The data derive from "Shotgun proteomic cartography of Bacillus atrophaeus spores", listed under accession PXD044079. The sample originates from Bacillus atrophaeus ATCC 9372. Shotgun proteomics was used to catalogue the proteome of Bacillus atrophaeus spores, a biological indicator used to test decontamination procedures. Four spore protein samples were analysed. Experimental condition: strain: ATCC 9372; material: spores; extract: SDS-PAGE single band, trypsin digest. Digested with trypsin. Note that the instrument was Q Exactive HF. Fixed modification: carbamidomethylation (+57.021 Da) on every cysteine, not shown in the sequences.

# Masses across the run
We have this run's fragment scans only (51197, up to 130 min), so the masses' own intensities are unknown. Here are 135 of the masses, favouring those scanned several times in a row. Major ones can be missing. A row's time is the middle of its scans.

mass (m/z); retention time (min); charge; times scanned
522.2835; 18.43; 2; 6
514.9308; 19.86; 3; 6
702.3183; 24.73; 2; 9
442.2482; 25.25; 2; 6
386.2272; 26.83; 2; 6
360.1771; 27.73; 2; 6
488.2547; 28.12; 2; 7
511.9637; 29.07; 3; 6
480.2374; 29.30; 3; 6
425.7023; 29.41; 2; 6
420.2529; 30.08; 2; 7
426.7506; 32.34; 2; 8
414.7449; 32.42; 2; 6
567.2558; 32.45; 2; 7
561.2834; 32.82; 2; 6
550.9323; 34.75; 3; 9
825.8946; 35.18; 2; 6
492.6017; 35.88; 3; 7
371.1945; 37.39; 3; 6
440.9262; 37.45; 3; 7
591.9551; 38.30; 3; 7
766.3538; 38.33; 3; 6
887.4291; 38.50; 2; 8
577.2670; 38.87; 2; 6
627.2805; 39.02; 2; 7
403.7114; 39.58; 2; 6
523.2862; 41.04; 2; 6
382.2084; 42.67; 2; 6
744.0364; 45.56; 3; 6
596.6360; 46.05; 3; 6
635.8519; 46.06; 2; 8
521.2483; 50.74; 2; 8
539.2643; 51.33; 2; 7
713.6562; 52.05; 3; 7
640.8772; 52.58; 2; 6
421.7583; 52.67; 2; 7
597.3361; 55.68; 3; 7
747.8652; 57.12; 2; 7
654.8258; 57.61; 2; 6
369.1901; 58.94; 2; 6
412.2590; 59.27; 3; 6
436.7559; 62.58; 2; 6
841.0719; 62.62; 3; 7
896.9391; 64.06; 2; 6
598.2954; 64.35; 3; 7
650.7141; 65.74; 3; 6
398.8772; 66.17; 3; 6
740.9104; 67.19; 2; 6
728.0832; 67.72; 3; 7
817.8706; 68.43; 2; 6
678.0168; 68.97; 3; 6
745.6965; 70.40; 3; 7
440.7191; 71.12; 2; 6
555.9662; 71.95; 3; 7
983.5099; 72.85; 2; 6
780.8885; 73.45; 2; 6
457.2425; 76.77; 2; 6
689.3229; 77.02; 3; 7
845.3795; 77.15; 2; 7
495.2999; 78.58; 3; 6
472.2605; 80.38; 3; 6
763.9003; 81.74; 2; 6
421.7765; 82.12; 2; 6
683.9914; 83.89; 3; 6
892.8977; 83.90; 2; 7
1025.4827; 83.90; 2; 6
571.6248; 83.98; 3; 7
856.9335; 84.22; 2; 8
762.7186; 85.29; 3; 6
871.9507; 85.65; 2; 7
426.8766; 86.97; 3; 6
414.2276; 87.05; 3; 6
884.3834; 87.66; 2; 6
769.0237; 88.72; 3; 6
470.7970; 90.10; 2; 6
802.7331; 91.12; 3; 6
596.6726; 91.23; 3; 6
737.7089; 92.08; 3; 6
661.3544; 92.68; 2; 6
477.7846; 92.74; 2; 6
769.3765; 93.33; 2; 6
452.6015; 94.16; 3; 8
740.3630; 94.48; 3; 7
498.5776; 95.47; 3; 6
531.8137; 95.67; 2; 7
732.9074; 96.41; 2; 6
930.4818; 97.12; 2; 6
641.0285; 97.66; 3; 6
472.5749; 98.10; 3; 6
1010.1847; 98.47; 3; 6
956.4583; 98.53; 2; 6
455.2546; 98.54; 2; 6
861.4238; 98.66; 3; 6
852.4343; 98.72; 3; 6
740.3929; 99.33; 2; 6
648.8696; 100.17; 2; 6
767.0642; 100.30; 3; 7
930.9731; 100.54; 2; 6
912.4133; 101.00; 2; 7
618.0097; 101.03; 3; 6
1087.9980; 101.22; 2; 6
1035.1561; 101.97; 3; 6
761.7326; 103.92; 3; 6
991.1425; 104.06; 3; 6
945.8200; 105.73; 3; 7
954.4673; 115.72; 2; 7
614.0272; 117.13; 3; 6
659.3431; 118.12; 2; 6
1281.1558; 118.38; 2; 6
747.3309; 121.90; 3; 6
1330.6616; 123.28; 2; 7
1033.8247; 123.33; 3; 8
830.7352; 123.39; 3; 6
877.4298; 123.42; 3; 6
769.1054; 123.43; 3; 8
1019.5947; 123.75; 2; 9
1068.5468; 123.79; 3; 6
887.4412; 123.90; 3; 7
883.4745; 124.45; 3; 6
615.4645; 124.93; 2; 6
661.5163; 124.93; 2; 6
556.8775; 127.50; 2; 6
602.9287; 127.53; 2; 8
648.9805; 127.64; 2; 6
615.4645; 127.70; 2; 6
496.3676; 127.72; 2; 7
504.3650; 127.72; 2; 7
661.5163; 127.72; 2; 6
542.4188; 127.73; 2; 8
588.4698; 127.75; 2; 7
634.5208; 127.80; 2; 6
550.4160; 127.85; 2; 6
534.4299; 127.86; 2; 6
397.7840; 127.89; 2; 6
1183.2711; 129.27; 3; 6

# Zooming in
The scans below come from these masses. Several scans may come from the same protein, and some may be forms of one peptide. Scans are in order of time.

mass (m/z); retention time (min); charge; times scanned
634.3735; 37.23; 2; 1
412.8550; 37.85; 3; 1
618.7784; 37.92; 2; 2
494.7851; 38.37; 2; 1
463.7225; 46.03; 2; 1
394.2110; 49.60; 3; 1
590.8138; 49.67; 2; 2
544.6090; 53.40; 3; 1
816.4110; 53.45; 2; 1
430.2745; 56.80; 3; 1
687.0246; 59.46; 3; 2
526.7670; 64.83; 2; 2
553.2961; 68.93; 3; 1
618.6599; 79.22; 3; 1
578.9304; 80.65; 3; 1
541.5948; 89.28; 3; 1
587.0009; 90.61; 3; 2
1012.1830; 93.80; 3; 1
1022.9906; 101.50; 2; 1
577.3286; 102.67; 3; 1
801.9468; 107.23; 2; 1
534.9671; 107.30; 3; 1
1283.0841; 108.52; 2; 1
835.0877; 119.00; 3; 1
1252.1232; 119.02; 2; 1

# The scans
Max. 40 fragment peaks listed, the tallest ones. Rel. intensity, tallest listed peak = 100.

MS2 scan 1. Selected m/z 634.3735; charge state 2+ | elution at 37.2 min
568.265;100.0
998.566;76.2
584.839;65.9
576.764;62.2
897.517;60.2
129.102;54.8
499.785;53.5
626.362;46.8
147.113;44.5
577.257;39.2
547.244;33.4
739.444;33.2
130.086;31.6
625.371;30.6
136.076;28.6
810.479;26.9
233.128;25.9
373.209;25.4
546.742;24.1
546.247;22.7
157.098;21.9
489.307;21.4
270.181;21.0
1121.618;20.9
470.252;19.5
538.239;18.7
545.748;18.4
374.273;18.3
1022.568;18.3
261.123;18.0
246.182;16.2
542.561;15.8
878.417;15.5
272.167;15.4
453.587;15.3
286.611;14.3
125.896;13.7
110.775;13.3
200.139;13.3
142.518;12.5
Best hit: VGLTSAIHDKVK
Chance of being right: 0.99
Source protein: ABC transporter ATP-binding protein (BATR1942_20975, A0ABN3ZHP2)
Peak assignments: y9 at 998.566; y11(2+) at 584.839; y8 at 897.517; a2 at 129.102; y9(2+) at 499.785; y5 at 626.362; y1 at 147.113; y6 at 739.444; y1-NH3 at 130.086; parent-H2O(2+) at 625.371; y7 at 810.479; int(LTSA) at 373.209; b2 at 157.098; y4 at 489.307; b3 at 270.181; b11 at 1121.618; y3 at 374.273; b10 at 1022.568; y2 at 246.182

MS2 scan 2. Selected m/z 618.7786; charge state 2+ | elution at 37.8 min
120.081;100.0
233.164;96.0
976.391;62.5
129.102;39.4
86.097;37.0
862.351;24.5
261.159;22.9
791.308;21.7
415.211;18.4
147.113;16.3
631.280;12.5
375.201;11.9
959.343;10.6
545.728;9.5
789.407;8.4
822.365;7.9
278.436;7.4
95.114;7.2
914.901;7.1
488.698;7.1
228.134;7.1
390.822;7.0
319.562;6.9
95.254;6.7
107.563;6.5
Best hit: FLNACTDHMK
Chance of being right: 0.99
Source protein: Pyruvate oxidase (BATR1942_20900, A0ABN3ZHM6)
Peak assignments: imm F at 120.081; a2 at 233.164; y8 at 976.391; y1-H2O at 129.102; imm L/I at 86.097; y7 at 862.351; b2 at 261.159; y6 at 791.308; y3 at 415.211; y1 at 147.113; y5 at 631.280; b3 at 375.201; b9(2+) at 545.728; y8(2+) at 488.698; int(LN) at 228.134

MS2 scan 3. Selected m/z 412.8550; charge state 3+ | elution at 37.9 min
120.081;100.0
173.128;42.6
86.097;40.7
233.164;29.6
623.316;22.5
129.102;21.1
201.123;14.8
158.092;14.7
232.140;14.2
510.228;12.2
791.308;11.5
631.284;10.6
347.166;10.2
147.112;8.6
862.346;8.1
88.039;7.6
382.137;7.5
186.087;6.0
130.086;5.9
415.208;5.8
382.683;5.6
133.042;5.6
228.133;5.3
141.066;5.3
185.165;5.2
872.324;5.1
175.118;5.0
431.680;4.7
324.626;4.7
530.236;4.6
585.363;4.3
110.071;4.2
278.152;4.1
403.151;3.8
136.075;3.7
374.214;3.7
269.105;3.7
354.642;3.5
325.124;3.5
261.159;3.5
Same neutral mass as scan 2, in a different charge state and at about the same time. The peaks in common include scan 2's b2, y1, y3, y5, y6 and y7.
Best hit: FLNACTDHMK
Chance of being right: 0.99
Source protein: Pyruvate oxidase (BATR1942_20900, A0ABN3ZHM6)
Peak assignments: imm F at 120.081; imm L/I at 86.097; a2 at 233.164; y1-H2O at 129.102; int(NA-CO) at 158.092; y6 at 791.308; y5 at 631.284; y1 at 147.112; y7 at 862.346; imm D at 88.039; int(NA) at 186.087; y1-NH3 at 130.086; y3 at 415.208; imm C(cam) at 133.042; int(LN) at 228.133; y7(2+) at 431.680; y4 at 530.236; imm H at 110.071; y2 at 278.152; int(HM) at 269.105; b2 at 261.159

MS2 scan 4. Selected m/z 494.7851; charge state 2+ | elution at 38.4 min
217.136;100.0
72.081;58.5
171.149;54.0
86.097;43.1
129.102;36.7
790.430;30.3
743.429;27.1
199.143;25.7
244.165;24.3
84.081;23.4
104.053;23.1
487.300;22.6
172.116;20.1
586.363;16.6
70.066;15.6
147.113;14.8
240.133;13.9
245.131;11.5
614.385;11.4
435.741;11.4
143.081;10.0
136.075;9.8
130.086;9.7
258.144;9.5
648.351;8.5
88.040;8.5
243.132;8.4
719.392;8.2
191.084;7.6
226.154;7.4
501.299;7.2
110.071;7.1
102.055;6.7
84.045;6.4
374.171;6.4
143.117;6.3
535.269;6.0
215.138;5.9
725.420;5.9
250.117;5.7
Best hit: VVAAIETASK
Chance of being right: 0.90
Source protein: Hut operon positive regulatory protein (hutP, A0ABM5M2Q0)
Peak assignments: imm V at 72.081; a2 at 171.149; imm L/I at 86.097; y1-H2O at 129.102; y8 at 790.430; b2 at 199.143; imm K-NH3 at 84.081; y1 at 147.113; y1-NH3 at 130.086; y6 at 648.351; y7 at 719.392; imm E at 102.055; imm E-H2O at 84.045; y5 at 535.269
Further peaks fit a co-eluting peptide: MIEIEKPK (2+, m/z 494.28): y2 at 244.165; b2 at 245.131; b3 at 374.171; y4 at 501.299; y5 at 614.385; y6 at 743.429

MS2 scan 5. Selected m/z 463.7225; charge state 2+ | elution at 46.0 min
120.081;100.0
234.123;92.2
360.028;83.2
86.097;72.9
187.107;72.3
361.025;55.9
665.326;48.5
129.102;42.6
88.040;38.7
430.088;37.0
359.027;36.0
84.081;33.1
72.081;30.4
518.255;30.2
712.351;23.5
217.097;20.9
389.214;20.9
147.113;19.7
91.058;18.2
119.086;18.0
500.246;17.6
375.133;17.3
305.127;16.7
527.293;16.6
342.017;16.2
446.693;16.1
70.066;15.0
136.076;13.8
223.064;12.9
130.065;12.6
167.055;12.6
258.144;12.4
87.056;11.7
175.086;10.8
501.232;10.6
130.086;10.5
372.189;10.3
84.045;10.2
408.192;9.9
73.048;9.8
Best hit: NFFENQK
Chance of being right: 0.99
Source protein: Pyruvate oxidase (BATR1942_20900, A0ABN3ZHM6)
Peak assignments: imm F at 120.081; a2 at 234.123; y5 at 665.326; y1-H2O at 129.102; imm K-NH3 at 84.081; y4 at 518.255; y3 at 389.214; y1 at 147.113; y4-H2O at 500.246; y2-NH3 at 258.144; a1 at 87.056; y4-NH3 at 501.232; y1-NH3 at 130.086; y3-NH3 at 372.189; imm E-H2O at 84.045

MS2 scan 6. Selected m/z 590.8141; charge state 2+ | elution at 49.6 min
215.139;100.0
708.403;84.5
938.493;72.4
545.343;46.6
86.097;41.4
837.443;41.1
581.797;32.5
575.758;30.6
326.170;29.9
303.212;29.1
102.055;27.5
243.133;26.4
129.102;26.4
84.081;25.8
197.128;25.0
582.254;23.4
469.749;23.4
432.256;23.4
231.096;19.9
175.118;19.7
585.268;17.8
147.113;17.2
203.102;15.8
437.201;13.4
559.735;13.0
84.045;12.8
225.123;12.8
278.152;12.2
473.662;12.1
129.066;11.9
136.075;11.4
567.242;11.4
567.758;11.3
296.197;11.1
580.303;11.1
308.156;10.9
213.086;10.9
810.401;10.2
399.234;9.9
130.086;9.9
Best hit: ELTEYIERK
Chance of being right: 0.99
Source protein: Pyruvate oxidase (BATR1942_20900, A0ABN3ZHM6)
Peak assignments: a2 at 215.139; y5 at 708.403; y7 at 938.493; y4 at 545.343; imm L/I at 86.097; y6 at 837.443; b3-H2O at 326.170; y2 at 303.212; a1 at 102.055; b2 at 243.133; y1-H2O at 129.102; imm K-NH3 at 84.081; y7(2+) at 469.749; y3 at 432.256; int(TE) at 231.096; y1 at 147.113; int(TE-CO) at 203.102; imm E-H2O at 84.045; b2-H2O at 225.123; imm Y at 136.075; int(TE-H2O) at 213.086; int(IER) at 399.234; y1-NH3 at 130.086

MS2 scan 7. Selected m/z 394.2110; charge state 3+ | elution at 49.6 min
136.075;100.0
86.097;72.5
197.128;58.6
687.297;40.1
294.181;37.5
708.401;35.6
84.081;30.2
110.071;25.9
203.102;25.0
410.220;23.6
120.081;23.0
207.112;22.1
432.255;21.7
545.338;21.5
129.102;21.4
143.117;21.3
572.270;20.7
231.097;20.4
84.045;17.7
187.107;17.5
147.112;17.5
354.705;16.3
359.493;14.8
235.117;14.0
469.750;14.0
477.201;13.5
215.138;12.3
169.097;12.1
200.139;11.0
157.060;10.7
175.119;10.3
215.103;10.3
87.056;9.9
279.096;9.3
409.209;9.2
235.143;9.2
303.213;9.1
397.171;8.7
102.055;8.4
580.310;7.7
The same neutral mass as scan 6, at another charge and at about the same time. Recurring here: scan 6's y1, y2, y3, y4, y5 and y7(2+).
Best hit: ELTEYIERK
Chance of being right: 0.99
Source protein: Pyruvate oxidase (BATR1942_20900, A0ABN3ZHM6)
Peak assignments: imm Y at 136.075; imm L/I at 86.097; y5 at 708.401; imm K-NH3 at 84.081; y6-H2O(2+) at 410.220; y3 at 432.255; y4 at 545.338; y1-H2O at 129.102; imm E-H2O at 84.045; y1 at 147.112; y5(2+) at 354.705; y7(2+) at 469.750; a2 at 215.138; y2 at 303.213; a1 at 102.055

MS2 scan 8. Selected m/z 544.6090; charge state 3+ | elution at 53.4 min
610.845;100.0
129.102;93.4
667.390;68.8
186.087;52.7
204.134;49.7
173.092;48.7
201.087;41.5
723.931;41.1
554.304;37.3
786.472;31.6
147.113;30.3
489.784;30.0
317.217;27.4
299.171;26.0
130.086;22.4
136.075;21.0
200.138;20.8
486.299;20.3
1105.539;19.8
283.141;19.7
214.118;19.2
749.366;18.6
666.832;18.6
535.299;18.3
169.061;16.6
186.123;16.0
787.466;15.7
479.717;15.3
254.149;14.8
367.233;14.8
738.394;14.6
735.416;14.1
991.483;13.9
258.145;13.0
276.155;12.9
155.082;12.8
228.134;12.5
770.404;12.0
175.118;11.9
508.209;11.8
Best hit: AEVNLNEIDEKTEK
Chance of being right: 0.99
Source protein: ABC transporter ATP-binding protein (BATR1942_20975, A0ABN3ZHP2)
Peak assignments: y1-H2O at 129.102; a2 at 173.092; b2 at 201.087; y1 at 147.113; y1-NH3 at 130.086; y9 at 1105.539; y6 at 749.366; y11(2+) at 666.832; y8 at 991.483; y2-H2O at 258.145; y2 at 276.155

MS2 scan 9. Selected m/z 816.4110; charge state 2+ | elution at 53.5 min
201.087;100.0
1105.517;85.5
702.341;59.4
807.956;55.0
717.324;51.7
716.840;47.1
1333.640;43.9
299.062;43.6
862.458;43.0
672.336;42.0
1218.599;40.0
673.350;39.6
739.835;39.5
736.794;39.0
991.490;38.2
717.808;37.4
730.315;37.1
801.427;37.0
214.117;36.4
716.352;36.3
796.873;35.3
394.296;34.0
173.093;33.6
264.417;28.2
Same neutral mass as scan 8, at another charge and at about the same time. Recurring here: that scan's b2, y8 and y9.
Best hit: AEVNLNEIDEKTEK
Chance of being right: 0.90
Source protein: ABC transporter ATP-binding protein (BATR1942_20975, A0ABN3ZHP2)
Peak assignments: b2 at 201.087; y9 at 1105.517; y7 at 862.458; y10 at 1218.599; y8 at 991.490; a2 at 173.093

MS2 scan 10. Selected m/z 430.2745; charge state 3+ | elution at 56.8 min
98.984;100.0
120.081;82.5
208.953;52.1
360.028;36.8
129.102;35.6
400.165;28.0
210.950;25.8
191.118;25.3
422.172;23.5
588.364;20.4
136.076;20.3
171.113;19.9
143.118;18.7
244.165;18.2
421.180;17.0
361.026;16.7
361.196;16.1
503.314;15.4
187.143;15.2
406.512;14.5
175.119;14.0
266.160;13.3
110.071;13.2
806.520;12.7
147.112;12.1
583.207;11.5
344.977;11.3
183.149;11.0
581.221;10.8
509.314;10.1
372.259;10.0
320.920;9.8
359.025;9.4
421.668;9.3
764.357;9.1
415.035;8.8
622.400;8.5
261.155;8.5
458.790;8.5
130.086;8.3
Best hit: LGIAQAILHKPK
Chance of being right: 0.98
Source protein: ABC transporter ATP-binding protein (BATR1942_20975, A0ABN3ZHP2)
Peak assignments: y1-H2O at 129.102; y11(2+) at 588.364; b2 at 171.113; a2 at 143.118; y2 at 244.165; y9(2+) at 503.314; imm H at 110.071; y7 at 806.520; y1 at 147.112; y4 at 509.314; y3 at 372.259; y5 at 622.400; y1-NH3 at 130.086

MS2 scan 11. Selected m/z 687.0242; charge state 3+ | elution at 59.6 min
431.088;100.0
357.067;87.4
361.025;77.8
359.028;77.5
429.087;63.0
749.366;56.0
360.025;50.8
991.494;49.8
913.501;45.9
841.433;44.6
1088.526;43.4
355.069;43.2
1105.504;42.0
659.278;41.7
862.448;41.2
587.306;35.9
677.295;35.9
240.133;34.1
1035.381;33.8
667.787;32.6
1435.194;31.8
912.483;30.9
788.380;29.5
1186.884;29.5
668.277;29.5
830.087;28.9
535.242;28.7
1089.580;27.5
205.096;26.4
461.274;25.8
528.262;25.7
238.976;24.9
Best hit: GEIKAEVNLNEIDEKTEK
Chance of being right: 0.60
Source protein: ABC transporter ATP-binding protein (BATR1942_20975, A0ABN3ZHP2), if the peptide is right
Peak assignments: y6 at 749.366; y8 at 991.494; b8 at 841.433; y9-NH3 at 1088.526; y7 at 862.448; y15(3+) at 587.306

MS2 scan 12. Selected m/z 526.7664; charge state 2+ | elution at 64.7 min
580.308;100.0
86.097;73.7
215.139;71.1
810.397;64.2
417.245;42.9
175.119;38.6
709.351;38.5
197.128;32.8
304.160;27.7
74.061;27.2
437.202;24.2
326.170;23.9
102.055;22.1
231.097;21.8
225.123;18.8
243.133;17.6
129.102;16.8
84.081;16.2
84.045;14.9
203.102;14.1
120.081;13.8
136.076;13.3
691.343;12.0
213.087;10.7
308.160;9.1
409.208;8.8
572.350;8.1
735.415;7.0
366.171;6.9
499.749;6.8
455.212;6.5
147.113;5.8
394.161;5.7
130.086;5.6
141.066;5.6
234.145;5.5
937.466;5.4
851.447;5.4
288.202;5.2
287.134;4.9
Relative to scan 7, the neutral mass is about 128.09 Da lighter. Shifted by that mass: scan 7's y2 to 175.119 (y1 here), y3 to 304.160 (y2 here), y4 to 417.245 (y3 here), y5 to 580.308 (y4 here).
Best hit: ELTEYIER
Chance of being right: 0.99
Source protein: Pyruvate oxidase (BATR1942_20900, A0ABN3ZHM6)
Peak assignments: y4 at 580.308; imm L/I at 86.097; a2 at 215.139; y6 at 810.397; y3 at 417.245; y1 at 175.119; y5 at 709.351; y2 at 304.160; imm T at 74.061; b3-H2O at 326.170; a1 at 102.055; int(TE) at 231.097; b2-H2O at 225.123; b2 at 243.133; imm E-H2O at 84.045; int(TE-CO) at 203.102; imm Y at 136.076; y5-H2O at 691.343; int(TE-H2O) at 213.087; b4-H2O at 455.212; int(TEY) at 394.161; y2-NH3 at 287.134

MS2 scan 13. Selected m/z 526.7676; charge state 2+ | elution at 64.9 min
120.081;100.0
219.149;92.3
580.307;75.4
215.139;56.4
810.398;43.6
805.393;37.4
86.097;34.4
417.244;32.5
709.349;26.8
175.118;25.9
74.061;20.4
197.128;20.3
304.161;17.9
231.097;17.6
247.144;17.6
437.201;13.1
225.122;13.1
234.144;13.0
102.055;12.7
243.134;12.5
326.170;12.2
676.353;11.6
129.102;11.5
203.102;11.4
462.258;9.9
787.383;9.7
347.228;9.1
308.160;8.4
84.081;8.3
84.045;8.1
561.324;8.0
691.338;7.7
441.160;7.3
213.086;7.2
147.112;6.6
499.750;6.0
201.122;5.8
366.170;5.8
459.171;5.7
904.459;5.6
The same precursor as scan 12 and at about the same time. Recurring here: that scan's b2, y1, y2, y3, y4, y5 and y6.
Best hit: ELTEYIER
Chance of being right: 0.99
Source protein: Pyruvate oxidase (BATR1942_20900, A0ABN3ZHM6)
Peak assignments: y4 at 580.307; a2 at 215.139; y6 at 810.398; imm L/I at 86.097; y3 at 417.244; y5 at 709.349; y1 at 175.118; imm T at 74.061; y2 at 304.161; int(TE) at 231.097; b2-H2O at 225.122; a1 at 102.055; b2 at 243.134; b3-H2O at 326.170; int(TE-CO) at 203.102; imm E-H2O at 84.045; y5-H2O at 691.338; int(TE-H2O) at 213.086
Further peaks fit a co-eluting peptide: FVEDVDLSK (2+, m/z 526.27): y1 at 147.112; y2 at 234.144; b2 at 247.144; y3 at 347.228; y4 at 462.258; y5 at 561.324; y6 at 676.353; y7 at 805.393; y8 at 904.459

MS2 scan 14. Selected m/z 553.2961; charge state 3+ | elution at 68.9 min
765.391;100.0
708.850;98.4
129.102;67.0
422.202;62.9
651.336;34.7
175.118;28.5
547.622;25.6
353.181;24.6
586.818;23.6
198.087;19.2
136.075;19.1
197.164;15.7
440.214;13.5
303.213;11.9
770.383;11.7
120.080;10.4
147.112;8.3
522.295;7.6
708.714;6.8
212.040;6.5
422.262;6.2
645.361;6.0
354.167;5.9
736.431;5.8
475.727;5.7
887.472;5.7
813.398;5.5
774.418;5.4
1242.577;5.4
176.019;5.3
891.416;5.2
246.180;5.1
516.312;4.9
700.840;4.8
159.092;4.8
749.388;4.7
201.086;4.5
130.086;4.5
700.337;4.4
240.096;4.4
Best hit: KIDEERLEEVIER
Chance of being right: 0.99
Source protein: ABC transporter ATP-binding protein (BATR1942_20975, A0ABN3ZHP2)
Peak assignments: y12(2+) at 765.391; y11(2+) at 708.850; y10(2+) at 651.336; y1 at 175.118; parent-NH3(3+) at 547.622; y9(2+) at 586.818; y8(2+) at 522.295; y4 at 516.312; y11-NH3(2+) 13C at 700.840; y11-NH3(2+) at 700.337

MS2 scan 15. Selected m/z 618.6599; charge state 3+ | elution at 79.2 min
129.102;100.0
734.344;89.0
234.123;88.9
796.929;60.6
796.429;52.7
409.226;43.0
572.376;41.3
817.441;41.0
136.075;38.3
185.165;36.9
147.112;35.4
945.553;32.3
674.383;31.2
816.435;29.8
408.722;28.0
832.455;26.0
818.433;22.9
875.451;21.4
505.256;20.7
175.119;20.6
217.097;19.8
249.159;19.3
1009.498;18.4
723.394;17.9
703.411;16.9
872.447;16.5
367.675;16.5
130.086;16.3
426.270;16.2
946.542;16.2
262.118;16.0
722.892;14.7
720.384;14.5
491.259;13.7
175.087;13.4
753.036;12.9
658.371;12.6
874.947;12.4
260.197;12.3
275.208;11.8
Best hit: NFFENQKIEMPSLKK isolated at M+1
Chance of being right: 0.99
Source protein: Pyruvate oxidase (BATR1942_20900, A0ABN3ZHM6)
Peak assignments: y1-H2O at 129.102; a2 at 234.123; y13(2+) 13C at 796.929; y13(2+) at 796.429; y5 at 572.376; y1 at 147.112; y7 at 832.455; y12(2+) 13C at 723.394; y6 at 703.411; y1-NH3 at 130.086; int(PSLK) at 426.270; b2 at 262.118; y12(2+) at 722.892; y11(2+) at 658.371; y2 at 275.208

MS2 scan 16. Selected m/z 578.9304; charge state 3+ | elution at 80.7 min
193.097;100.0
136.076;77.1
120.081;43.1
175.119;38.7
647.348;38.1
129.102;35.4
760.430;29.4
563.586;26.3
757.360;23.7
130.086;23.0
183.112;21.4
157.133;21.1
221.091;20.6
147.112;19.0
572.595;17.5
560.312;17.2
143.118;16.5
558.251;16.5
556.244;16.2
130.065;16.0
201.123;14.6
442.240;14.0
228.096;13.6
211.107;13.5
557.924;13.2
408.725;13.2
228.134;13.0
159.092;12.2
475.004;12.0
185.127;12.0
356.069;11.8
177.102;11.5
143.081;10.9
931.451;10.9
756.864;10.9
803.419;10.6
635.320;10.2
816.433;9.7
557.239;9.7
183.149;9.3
Best hit: no confident match

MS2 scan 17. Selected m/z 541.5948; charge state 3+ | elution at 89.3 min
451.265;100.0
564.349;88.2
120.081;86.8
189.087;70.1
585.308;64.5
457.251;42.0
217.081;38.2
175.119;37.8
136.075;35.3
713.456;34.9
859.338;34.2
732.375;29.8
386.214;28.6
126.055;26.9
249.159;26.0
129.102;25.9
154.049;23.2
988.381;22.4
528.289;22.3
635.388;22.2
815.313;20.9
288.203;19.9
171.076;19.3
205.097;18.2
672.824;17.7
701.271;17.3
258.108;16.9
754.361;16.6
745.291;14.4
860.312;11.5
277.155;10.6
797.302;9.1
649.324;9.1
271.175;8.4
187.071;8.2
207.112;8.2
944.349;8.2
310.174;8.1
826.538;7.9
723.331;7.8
Best hit: none found

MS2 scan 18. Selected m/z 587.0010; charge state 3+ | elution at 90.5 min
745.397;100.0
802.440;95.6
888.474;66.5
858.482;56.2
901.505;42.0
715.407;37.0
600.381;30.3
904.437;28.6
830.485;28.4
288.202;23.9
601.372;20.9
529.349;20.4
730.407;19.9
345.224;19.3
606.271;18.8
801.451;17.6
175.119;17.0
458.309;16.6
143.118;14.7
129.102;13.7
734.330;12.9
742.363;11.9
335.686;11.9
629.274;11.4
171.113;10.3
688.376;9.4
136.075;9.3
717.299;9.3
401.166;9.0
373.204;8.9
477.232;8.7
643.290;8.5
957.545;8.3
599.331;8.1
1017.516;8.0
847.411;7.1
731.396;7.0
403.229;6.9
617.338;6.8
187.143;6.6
Best hit: RYPVTAGIVSDAALGLR
Chance of being right: 0.99
Source protein: Pyruvate oxidase (BATR1942_20900, A0ABN3ZHM6)
Peak assignments: b7 at 745.397; y8 at 802.440; b8 at 858.482; y9 at 901.505; y7 at 715.407; y6 at 600.381; a8 at 830.485; y2 at 288.202; y5 at 529.349; y3 at 345.224; y1 at 175.119; y4 at 458.309; int(GI-CO) at 143.118; b6-H2O(2+) at 335.686; int(GI) at 171.113; b6 at 688.376; imm Y at 136.075; b7(2+) at 373.204; b9 at 957.545; b5-H2O at 599.331; b5 at 617.338
Further peaks fit a co-eluting peptide: VGDEVEIIGLQEENSK (3+, m/z 586.96): b4 at 401.166; y4 at 477.232; y5 at 606.271; b6 at 629.274; y6 at 734.330; b7 at 742.363; y7 at 847.411; y8 at 904.437; y9 at 1017.516

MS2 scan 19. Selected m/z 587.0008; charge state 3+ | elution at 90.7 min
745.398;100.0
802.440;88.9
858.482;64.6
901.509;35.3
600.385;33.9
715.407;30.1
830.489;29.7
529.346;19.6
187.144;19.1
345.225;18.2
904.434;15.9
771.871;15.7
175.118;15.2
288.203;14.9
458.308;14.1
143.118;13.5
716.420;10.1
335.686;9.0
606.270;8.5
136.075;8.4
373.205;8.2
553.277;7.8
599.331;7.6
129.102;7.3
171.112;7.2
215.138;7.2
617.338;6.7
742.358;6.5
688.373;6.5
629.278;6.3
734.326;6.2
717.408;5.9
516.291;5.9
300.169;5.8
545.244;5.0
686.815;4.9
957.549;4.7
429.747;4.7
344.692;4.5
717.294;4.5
Same precursor as scan 18 and at about the same time. The peaks in common include scan 18's y2, y3, y4, y5, y6, y7, y8 and y9.
Best hit: RYPVTAGIVSDAALGLR
Chance of being right: 0.99
Source protein: Pyruvate oxidase (BATR1942_20900, A0ABN3ZHM6)
Peak assignments: b7 at 745.398; y8 at 802.440; b8 at 858.482; y9 at 901.509; y6 at 600.385; y7 at 715.407; a8 at 830.489; y5 at 529.346; y3 at 345.225; y1 at 175.118; y2 at 288.203; y4 at 458.308; int(GI-CO) at 143.118; b6-H2O(2+) at 335.686; imm Y at 136.075; b7(2+) at 373.205; b5-H2O at 599.331; int(GI) at 171.112; b5 at 617.338; b6 at 688.373; a7 at 717.408; b4 at 516.291; b5-H2O(2+) at 300.169; b9 at 957.549; b8(2+) at 429.747; b6(2+) at 344.692
Further peaks fit a co-eluting peptide: VGDEVEIIGLQEENSK (3+, m/z 586.96): y5 at 606.270; b6 at 629.278; y6 at 734.326; b7 at 742.358; y8 at 904.434

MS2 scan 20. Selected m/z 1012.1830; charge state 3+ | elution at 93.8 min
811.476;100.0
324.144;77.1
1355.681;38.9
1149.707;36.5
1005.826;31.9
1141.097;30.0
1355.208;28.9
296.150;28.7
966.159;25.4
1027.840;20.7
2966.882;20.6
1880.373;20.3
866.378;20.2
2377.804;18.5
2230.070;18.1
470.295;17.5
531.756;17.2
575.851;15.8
Best hit: HWWNEIEKDETEATNPLKPQQVIAR isolated at M+2
Chance of being right: 0.40
Also possible: HWWNEIEKDETEATN(+0.98)PLKPQQVIAR isolated at M+1 (0.20)
Source protein: Pyruvate oxidase (BATR1942_20900, A0ABN3ZHM6), if the peptide is right
Peak assignments for the first candidate: y7 at 811.476; b2 at 324.144; y10 at 1149.707; parent-NH3(3+) at 1005.826; y23(2+) at 1355.208; a2 at 296.150; b6 at 866.378; y8(2+) at 470.295

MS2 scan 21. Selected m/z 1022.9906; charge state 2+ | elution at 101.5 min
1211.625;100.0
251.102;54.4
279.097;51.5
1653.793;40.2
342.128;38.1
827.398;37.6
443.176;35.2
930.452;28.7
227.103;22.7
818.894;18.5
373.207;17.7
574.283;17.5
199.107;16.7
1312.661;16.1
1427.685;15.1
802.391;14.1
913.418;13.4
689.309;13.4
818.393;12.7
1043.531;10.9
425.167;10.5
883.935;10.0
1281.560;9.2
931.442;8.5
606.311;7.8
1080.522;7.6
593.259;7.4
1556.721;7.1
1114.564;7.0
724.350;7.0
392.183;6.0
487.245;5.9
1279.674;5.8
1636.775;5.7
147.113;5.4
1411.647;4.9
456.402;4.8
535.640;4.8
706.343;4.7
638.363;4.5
Best hit: DYLPEDTPAIQLDSNPEK
Chance of being right: 0.99
Source protein: Pyruvate oxidase (BATR1942_20900, A0ABN3ZHM6)
Peak assignments: y11 at 1211.625; a2 at 251.102; b2 at 279.097; y15 at 1653.793; int(PED) at 342.128; y15(2+) at 827.398; int(PEDT) at 443.176; y8 at 930.452; int(PE) at 227.103; y15-NH3(2+) at 818.894; y3 at 373.207; y5 at 574.283; int(TP) at 199.107; y12 at 1312.661; y13 at 1427.685; y7 at 802.391; y8-NH3 at 913.418; y6 at 689.309; y15-H2O(2+) at 818.393; y9 at 1043.531; y16(2+) at 883.935; y11(2+) at 606.311; y14 at 1556.721; y10 at 1114.564; b3 at 392.183; y4 at 487.245; y15-NH3 at 1636.775; y1 at 147.113

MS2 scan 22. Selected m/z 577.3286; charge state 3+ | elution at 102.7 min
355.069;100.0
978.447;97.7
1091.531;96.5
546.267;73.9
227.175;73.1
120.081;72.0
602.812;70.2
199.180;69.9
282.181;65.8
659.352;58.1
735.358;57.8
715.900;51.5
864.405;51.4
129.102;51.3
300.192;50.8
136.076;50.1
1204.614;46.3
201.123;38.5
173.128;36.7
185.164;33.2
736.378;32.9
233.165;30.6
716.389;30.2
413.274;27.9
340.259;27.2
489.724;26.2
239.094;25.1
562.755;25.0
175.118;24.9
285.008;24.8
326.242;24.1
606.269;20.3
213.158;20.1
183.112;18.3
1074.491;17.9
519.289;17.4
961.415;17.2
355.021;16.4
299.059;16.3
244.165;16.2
Best hit: LSVLLLLNESEESKR
Chance of being right: 0.99
Source protein: Hut operon positive regulatory protein (hutP, A0ABM5M2Q0)
Peak assignments: y8 at 978.447; y9 at 1091.531; y9(2+) at 546.267; int(LL) at 227.175; y10(2+) at 602.812; int(LL-CO) at 199.180; b3-H2O at 282.181; y11(2+) at 659.352; y6 at 735.358; y12(2+) at 715.900; y7 at 864.405; b3 at 300.192; y10 at 1204.614; b2 at 201.123; a2 at 173.128; int(VL-CO) at 185.164; b4 at 413.274; int(LLL) at 340.259; y8(2+) at 489.724; y1 at 175.118; int(VLL) at 326.242; int(VL) at 213.158; b2-H2O at 183.112; y9-NH3 at 1074.491; y4 at 519.289; y8-NH3 at 961.415

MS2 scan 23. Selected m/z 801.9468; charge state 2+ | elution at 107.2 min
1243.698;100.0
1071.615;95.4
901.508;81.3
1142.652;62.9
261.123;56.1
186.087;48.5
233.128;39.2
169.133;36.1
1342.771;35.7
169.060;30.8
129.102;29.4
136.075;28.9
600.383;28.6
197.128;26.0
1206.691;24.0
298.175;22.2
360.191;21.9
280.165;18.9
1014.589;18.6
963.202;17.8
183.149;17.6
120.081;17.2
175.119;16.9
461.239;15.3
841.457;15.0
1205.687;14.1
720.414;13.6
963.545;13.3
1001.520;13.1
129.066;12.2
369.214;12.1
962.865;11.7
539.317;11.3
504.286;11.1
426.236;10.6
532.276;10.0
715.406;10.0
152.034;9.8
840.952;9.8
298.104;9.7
Compared with scan 19, the neutral mass is about 156.10 Da lighter. The peaks in common include that scan's y1, y6, y7 and y9. Moved by the same mass: that scan's b4 to 360.191 (b3 here), b5 to 461.239 (b4 here), b6 to 532.276 (b5 here).
Best hit: YPVTAGIVSDAALGLR
Chance of being right: 0.99
Source protein: Pyruvate oxidase (BATR1942_20900, A0ABN3ZHM6)
Peak assignments: y13 at 1243.698; y11 at 1071.615; y9 at 901.508; y12 at 1142.652; b2 at 261.123; a2 at 233.128; int(PV-CO) at 169.133; y14 at 1342.771; imm Y at 136.075; y6 at 600.383; int(PV) at 197.128; int(PVT) at 298.175; b3 at 360.191; int(PVT-H2O) at 280.165; y10 at 1014.589; y1 at 175.119; b4 at 461.239; y15(2+) at 720.414; int(AG) at 129.066; int(PVTA) at 369.214; int(PVTAGI) at 539.317; int(PVTAG) at 426.236; b5 at 532.276; y7 at 715.406

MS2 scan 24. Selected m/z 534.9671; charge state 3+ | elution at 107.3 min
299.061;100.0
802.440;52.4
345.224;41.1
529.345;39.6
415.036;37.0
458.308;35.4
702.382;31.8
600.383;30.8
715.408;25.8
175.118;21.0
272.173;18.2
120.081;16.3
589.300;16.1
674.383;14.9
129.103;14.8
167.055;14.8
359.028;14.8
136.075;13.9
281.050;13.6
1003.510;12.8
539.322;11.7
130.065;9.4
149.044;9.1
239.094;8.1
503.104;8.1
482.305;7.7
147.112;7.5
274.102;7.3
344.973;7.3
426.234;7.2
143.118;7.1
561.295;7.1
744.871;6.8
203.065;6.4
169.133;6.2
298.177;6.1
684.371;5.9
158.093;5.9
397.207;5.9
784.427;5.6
Same neutral mass as scan 23, at another charge and at about the same time. Recurring here: that scan's y1, y6 and y7.
Best hit: YPVTAGIVSDAALGLR
Chance of being right: 0.99
Source protein: Pyruvate oxidase (BATR1942_20900, A0ABN3ZHM6)
Peak assignments: y8 at 802.440; y3 at 345.224; y5 at 529.345; y4 at 458.308; b7 at 702.382; y6 at 600.383; y7 at 715.408; y1 at 175.118; b6 at 589.300; a7 at 674.383; imm Y at 136.075; b10 at 1003.510; int(PVTAGI) at 539.322; int(SDA) at 274.102; int(PVTAG) at 426.234; int(SD) at 203.065; int(PVT) at 298.177; b7-H2O at 684.371; y1-NH3 at 158.093; y8-H2O at 784.427

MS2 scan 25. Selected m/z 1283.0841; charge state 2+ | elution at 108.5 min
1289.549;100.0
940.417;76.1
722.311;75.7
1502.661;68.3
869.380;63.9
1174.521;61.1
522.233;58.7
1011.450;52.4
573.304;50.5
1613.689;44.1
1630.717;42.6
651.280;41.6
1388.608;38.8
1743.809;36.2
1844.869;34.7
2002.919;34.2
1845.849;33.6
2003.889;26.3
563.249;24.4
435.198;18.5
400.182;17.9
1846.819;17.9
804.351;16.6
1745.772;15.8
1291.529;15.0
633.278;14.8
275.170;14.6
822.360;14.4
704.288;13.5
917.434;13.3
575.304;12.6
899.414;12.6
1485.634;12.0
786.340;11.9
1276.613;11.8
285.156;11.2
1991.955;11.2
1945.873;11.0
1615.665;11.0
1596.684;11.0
Best hit: GNIDYGTTLQNVDYAAFAESCGAK
Chance of being right: 0.99
Source protein: Pyruvate oxidase (BATR1942_20900, A0ABN3ZHM6)
Peak assignments: y12 at 1289.549; y9 at 940.417; y7 at 722.311; y14 at 1502.661; y8 at 869.380; y11 at 1174.521; y5 at 522.233; y10 at 1011.450; y15-NH3 at 1613.689; y15 at 1630.717; y6 at 651.280; y13 at 1388.608; y16 at 1743.809; y17 at 1844.869; y19 at 2002.919; b5 at 563.249; y4 at 435.198; b4 at 400.182; b8-H2O at 804.351; y3 at 275.170; b8 at 822.360; b7-NH3 at 704.288; b9-H2O at 917.434; y14-NH3 at 1485.634; b12 at 1276.613; b3 at 285.156; y18 at 1945.873

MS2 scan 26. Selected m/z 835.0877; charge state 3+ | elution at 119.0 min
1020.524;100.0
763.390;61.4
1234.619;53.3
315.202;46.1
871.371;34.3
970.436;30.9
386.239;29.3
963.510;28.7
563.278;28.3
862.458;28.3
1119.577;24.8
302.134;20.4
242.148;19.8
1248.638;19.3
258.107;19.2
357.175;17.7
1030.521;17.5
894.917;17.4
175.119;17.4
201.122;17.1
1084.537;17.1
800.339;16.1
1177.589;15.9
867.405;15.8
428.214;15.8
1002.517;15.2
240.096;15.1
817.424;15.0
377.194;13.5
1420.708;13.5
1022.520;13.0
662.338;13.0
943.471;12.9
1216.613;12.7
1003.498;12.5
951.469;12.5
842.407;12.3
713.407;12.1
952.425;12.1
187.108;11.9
Best hit: LQDAAADDAVLSVDVGTVTVWMAR
Chance of being right: 0.99
Source protein: Pyruvate oxidase (BATR1942_20900, A0ABN3ZHM6)
Peak assignments: y9 at 1020.524; y6 at 763.390; y11 at 1234.619; b9 at 871.371; b10 at 970.436; y8 at 963.510; y4 at 563.278; y7 at 862.458; y10 at 1119.577; int(SVD) at 302.134; b2 at 242.148; int(DAA) at 258.107; b3 at 357.175; y1 at 175.119; int(LS) at 201.122; b8 at 800.339; b4 at 428.214; y9-H2O at 1002.517; y3 at 377.194; y13 at 1420.708; y5 at 662.338; y11-H2O at 1216.613; y9-NH3 at 1003.498; b10-H2O at 952.425; int(SV) at 187.108

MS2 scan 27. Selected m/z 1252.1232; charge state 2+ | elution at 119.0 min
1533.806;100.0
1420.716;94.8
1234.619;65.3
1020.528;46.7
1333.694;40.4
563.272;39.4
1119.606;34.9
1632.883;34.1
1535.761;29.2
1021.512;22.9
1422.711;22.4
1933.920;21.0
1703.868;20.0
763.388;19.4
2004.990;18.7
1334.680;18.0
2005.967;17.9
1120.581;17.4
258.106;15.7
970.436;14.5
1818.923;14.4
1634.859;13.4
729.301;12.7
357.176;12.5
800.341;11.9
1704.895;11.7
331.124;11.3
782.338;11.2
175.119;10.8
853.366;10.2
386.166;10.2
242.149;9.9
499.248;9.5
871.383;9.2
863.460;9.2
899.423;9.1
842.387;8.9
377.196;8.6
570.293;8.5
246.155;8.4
Same neutral mass as scan 26, at another charge and at about the same time. Recurring here: scan 26's b10, y1, y3, y4, y6, y9, y11 and y13.
Best hit: LQDAAADDAVLSVDVGTVTVWMAR
Chance of being right: 0.99
Source protein: Pyruvate oxidase (BATR1942_20900, A0ABN3ZHM6)
Peak assignments: y14 at 1533.806; y13 at 1420.716; y11 at 1234.619; y9 at 1020.528; y12 at 1333.694; y4 at 563.272; y10 at 1119.606; y15 at 1632.883; y6 at 763.388; y19 at 2004.990; int(DAA) at 258.106; b10 at 970.436; y17 at 1818.923; b3 at 357.176; b8 at 800.341; b8-H2O at 782.338; y1 at 175.119; b9-H2O at 853.366; int(QDAA) at 386.166; b2 at 242.149; b5 at 499.248; b9 at 871.383; y3 at 377.196; b6 at 570.293; y2 at 246.155

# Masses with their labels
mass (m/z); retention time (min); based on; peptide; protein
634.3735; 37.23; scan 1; VGLTSAIHDKVK; ABC transporter ATP-binding protein (A0ABN3ZHP2)
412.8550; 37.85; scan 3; FLNACTDHMK; Pyruvate oxidase (A0ABN3ZHM6)
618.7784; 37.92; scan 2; FLNACTDHMK; Pyruvate oxidase (A0ABN3ZHM6)
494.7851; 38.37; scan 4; VVAAIETASK; hutP
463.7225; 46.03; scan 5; NFFENQK; Pyruvate oxidase (A0ABN3ZHM6)
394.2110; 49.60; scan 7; ELTEYIERK; Pyruvate oxidase (A0ABN3ZHM6)
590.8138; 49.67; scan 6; ELTEYIERK; Pyruvate oxidase (A0ABN3ZHM6)
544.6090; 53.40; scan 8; AEVNLNEIDEKTEK; ABC transporter ATP-binding protein (A0ABN3ZHP2)
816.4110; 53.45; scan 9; AEVNLNEIDEKTEK; ABC transporter ATP-binding protein (A0ABN3ZHP2)
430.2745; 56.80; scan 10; LGIAQAILHKPK; ABC transporter ATP-binding protein (A0ABN3ZHP2)
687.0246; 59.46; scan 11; GEIKAEVNLNEIDEKTEK (uncertain); ABC transporter ATP-binding protein (A0ABN3ZHP2), if the peptide is right
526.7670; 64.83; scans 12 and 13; ELTEYIER; Pyruvate oxidase (A0ABN3ZHM6)
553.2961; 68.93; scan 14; KIDEERLEEVIER; ABC transporter ATP-binding protein (A0ABN3ZHP2)
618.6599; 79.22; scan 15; NFFENQKIEMPSLKK isolated at M+1; Pyruvate oxidase (A0ABN3ZHM6)
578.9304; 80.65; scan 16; unlabelled; -
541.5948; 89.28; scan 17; unlabelled; -
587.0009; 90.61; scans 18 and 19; RYPVTAGIVSDAALGLR; Pyruvate oxidase (A0ABN3ZHM6)
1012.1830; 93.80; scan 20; HWWNEIEKDETEATNPLKPQQVIAR isolated at M+2 (only a guess); Pyruvate oxidase (A0ABN3ZHM6), if the peptide is right
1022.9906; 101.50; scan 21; DYLPEDTPAIQLDSNPEK; Pyruvate oxidase (A0ABN3ZHM6)
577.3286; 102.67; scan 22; LSVLLLLNESEESKR; hutP
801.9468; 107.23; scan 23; YPVTAGIVSDAALGLR; Pyruvate oxidase (A0ABN3ZHM6)
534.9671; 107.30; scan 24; YPVTAGIVSDAALGLR; Pyruvate oxidase (A0ABN3ZHM6)
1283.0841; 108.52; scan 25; GNIDYGTTLQNVDYAAFAESCGAK; Pyruvate oxidase (A0ABN3ZHM6)
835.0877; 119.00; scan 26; LQDAAADDAVLSVDVGTVTVWMAR; Pyruvate oxidase (A0ABN3ZHM6)
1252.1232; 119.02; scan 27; LQDAAADDAVLSVDVGTVTVWMAR; Pyruvate oxidase (A0ABN3ZHM6)

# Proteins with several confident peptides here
- Scans 1, 8, 9, 10 and 14: 4 peptides of ABC transporter ATP-binding protein (BATR1942_20975, A0ABN3ZHP2). These scans cover residues 108-132, 142-153 and 214-227 of its 308 residues. Scan 11 may belong here too.
- Scans 2, 3, 5, 6, 7, 12, 13, 15, 18, 19, 21, 23, 24, 25, 26 and 27: 10 peptides of Pyruvate oxidase (BATR1942_20900, A0ABN3ZHM6). These scans cover residues 282-299, 303-328, 333-342, 368-391, 475-498 and 553-567 of its 573 residues. Scan 20 may belong here too.
- Scans 4 and 22: 2 peptides of Hut operon positive regulatory protein (hutP, A0ABM5M2Q0). These scans cover residues 12-26 and 50-59 of its 148 residues.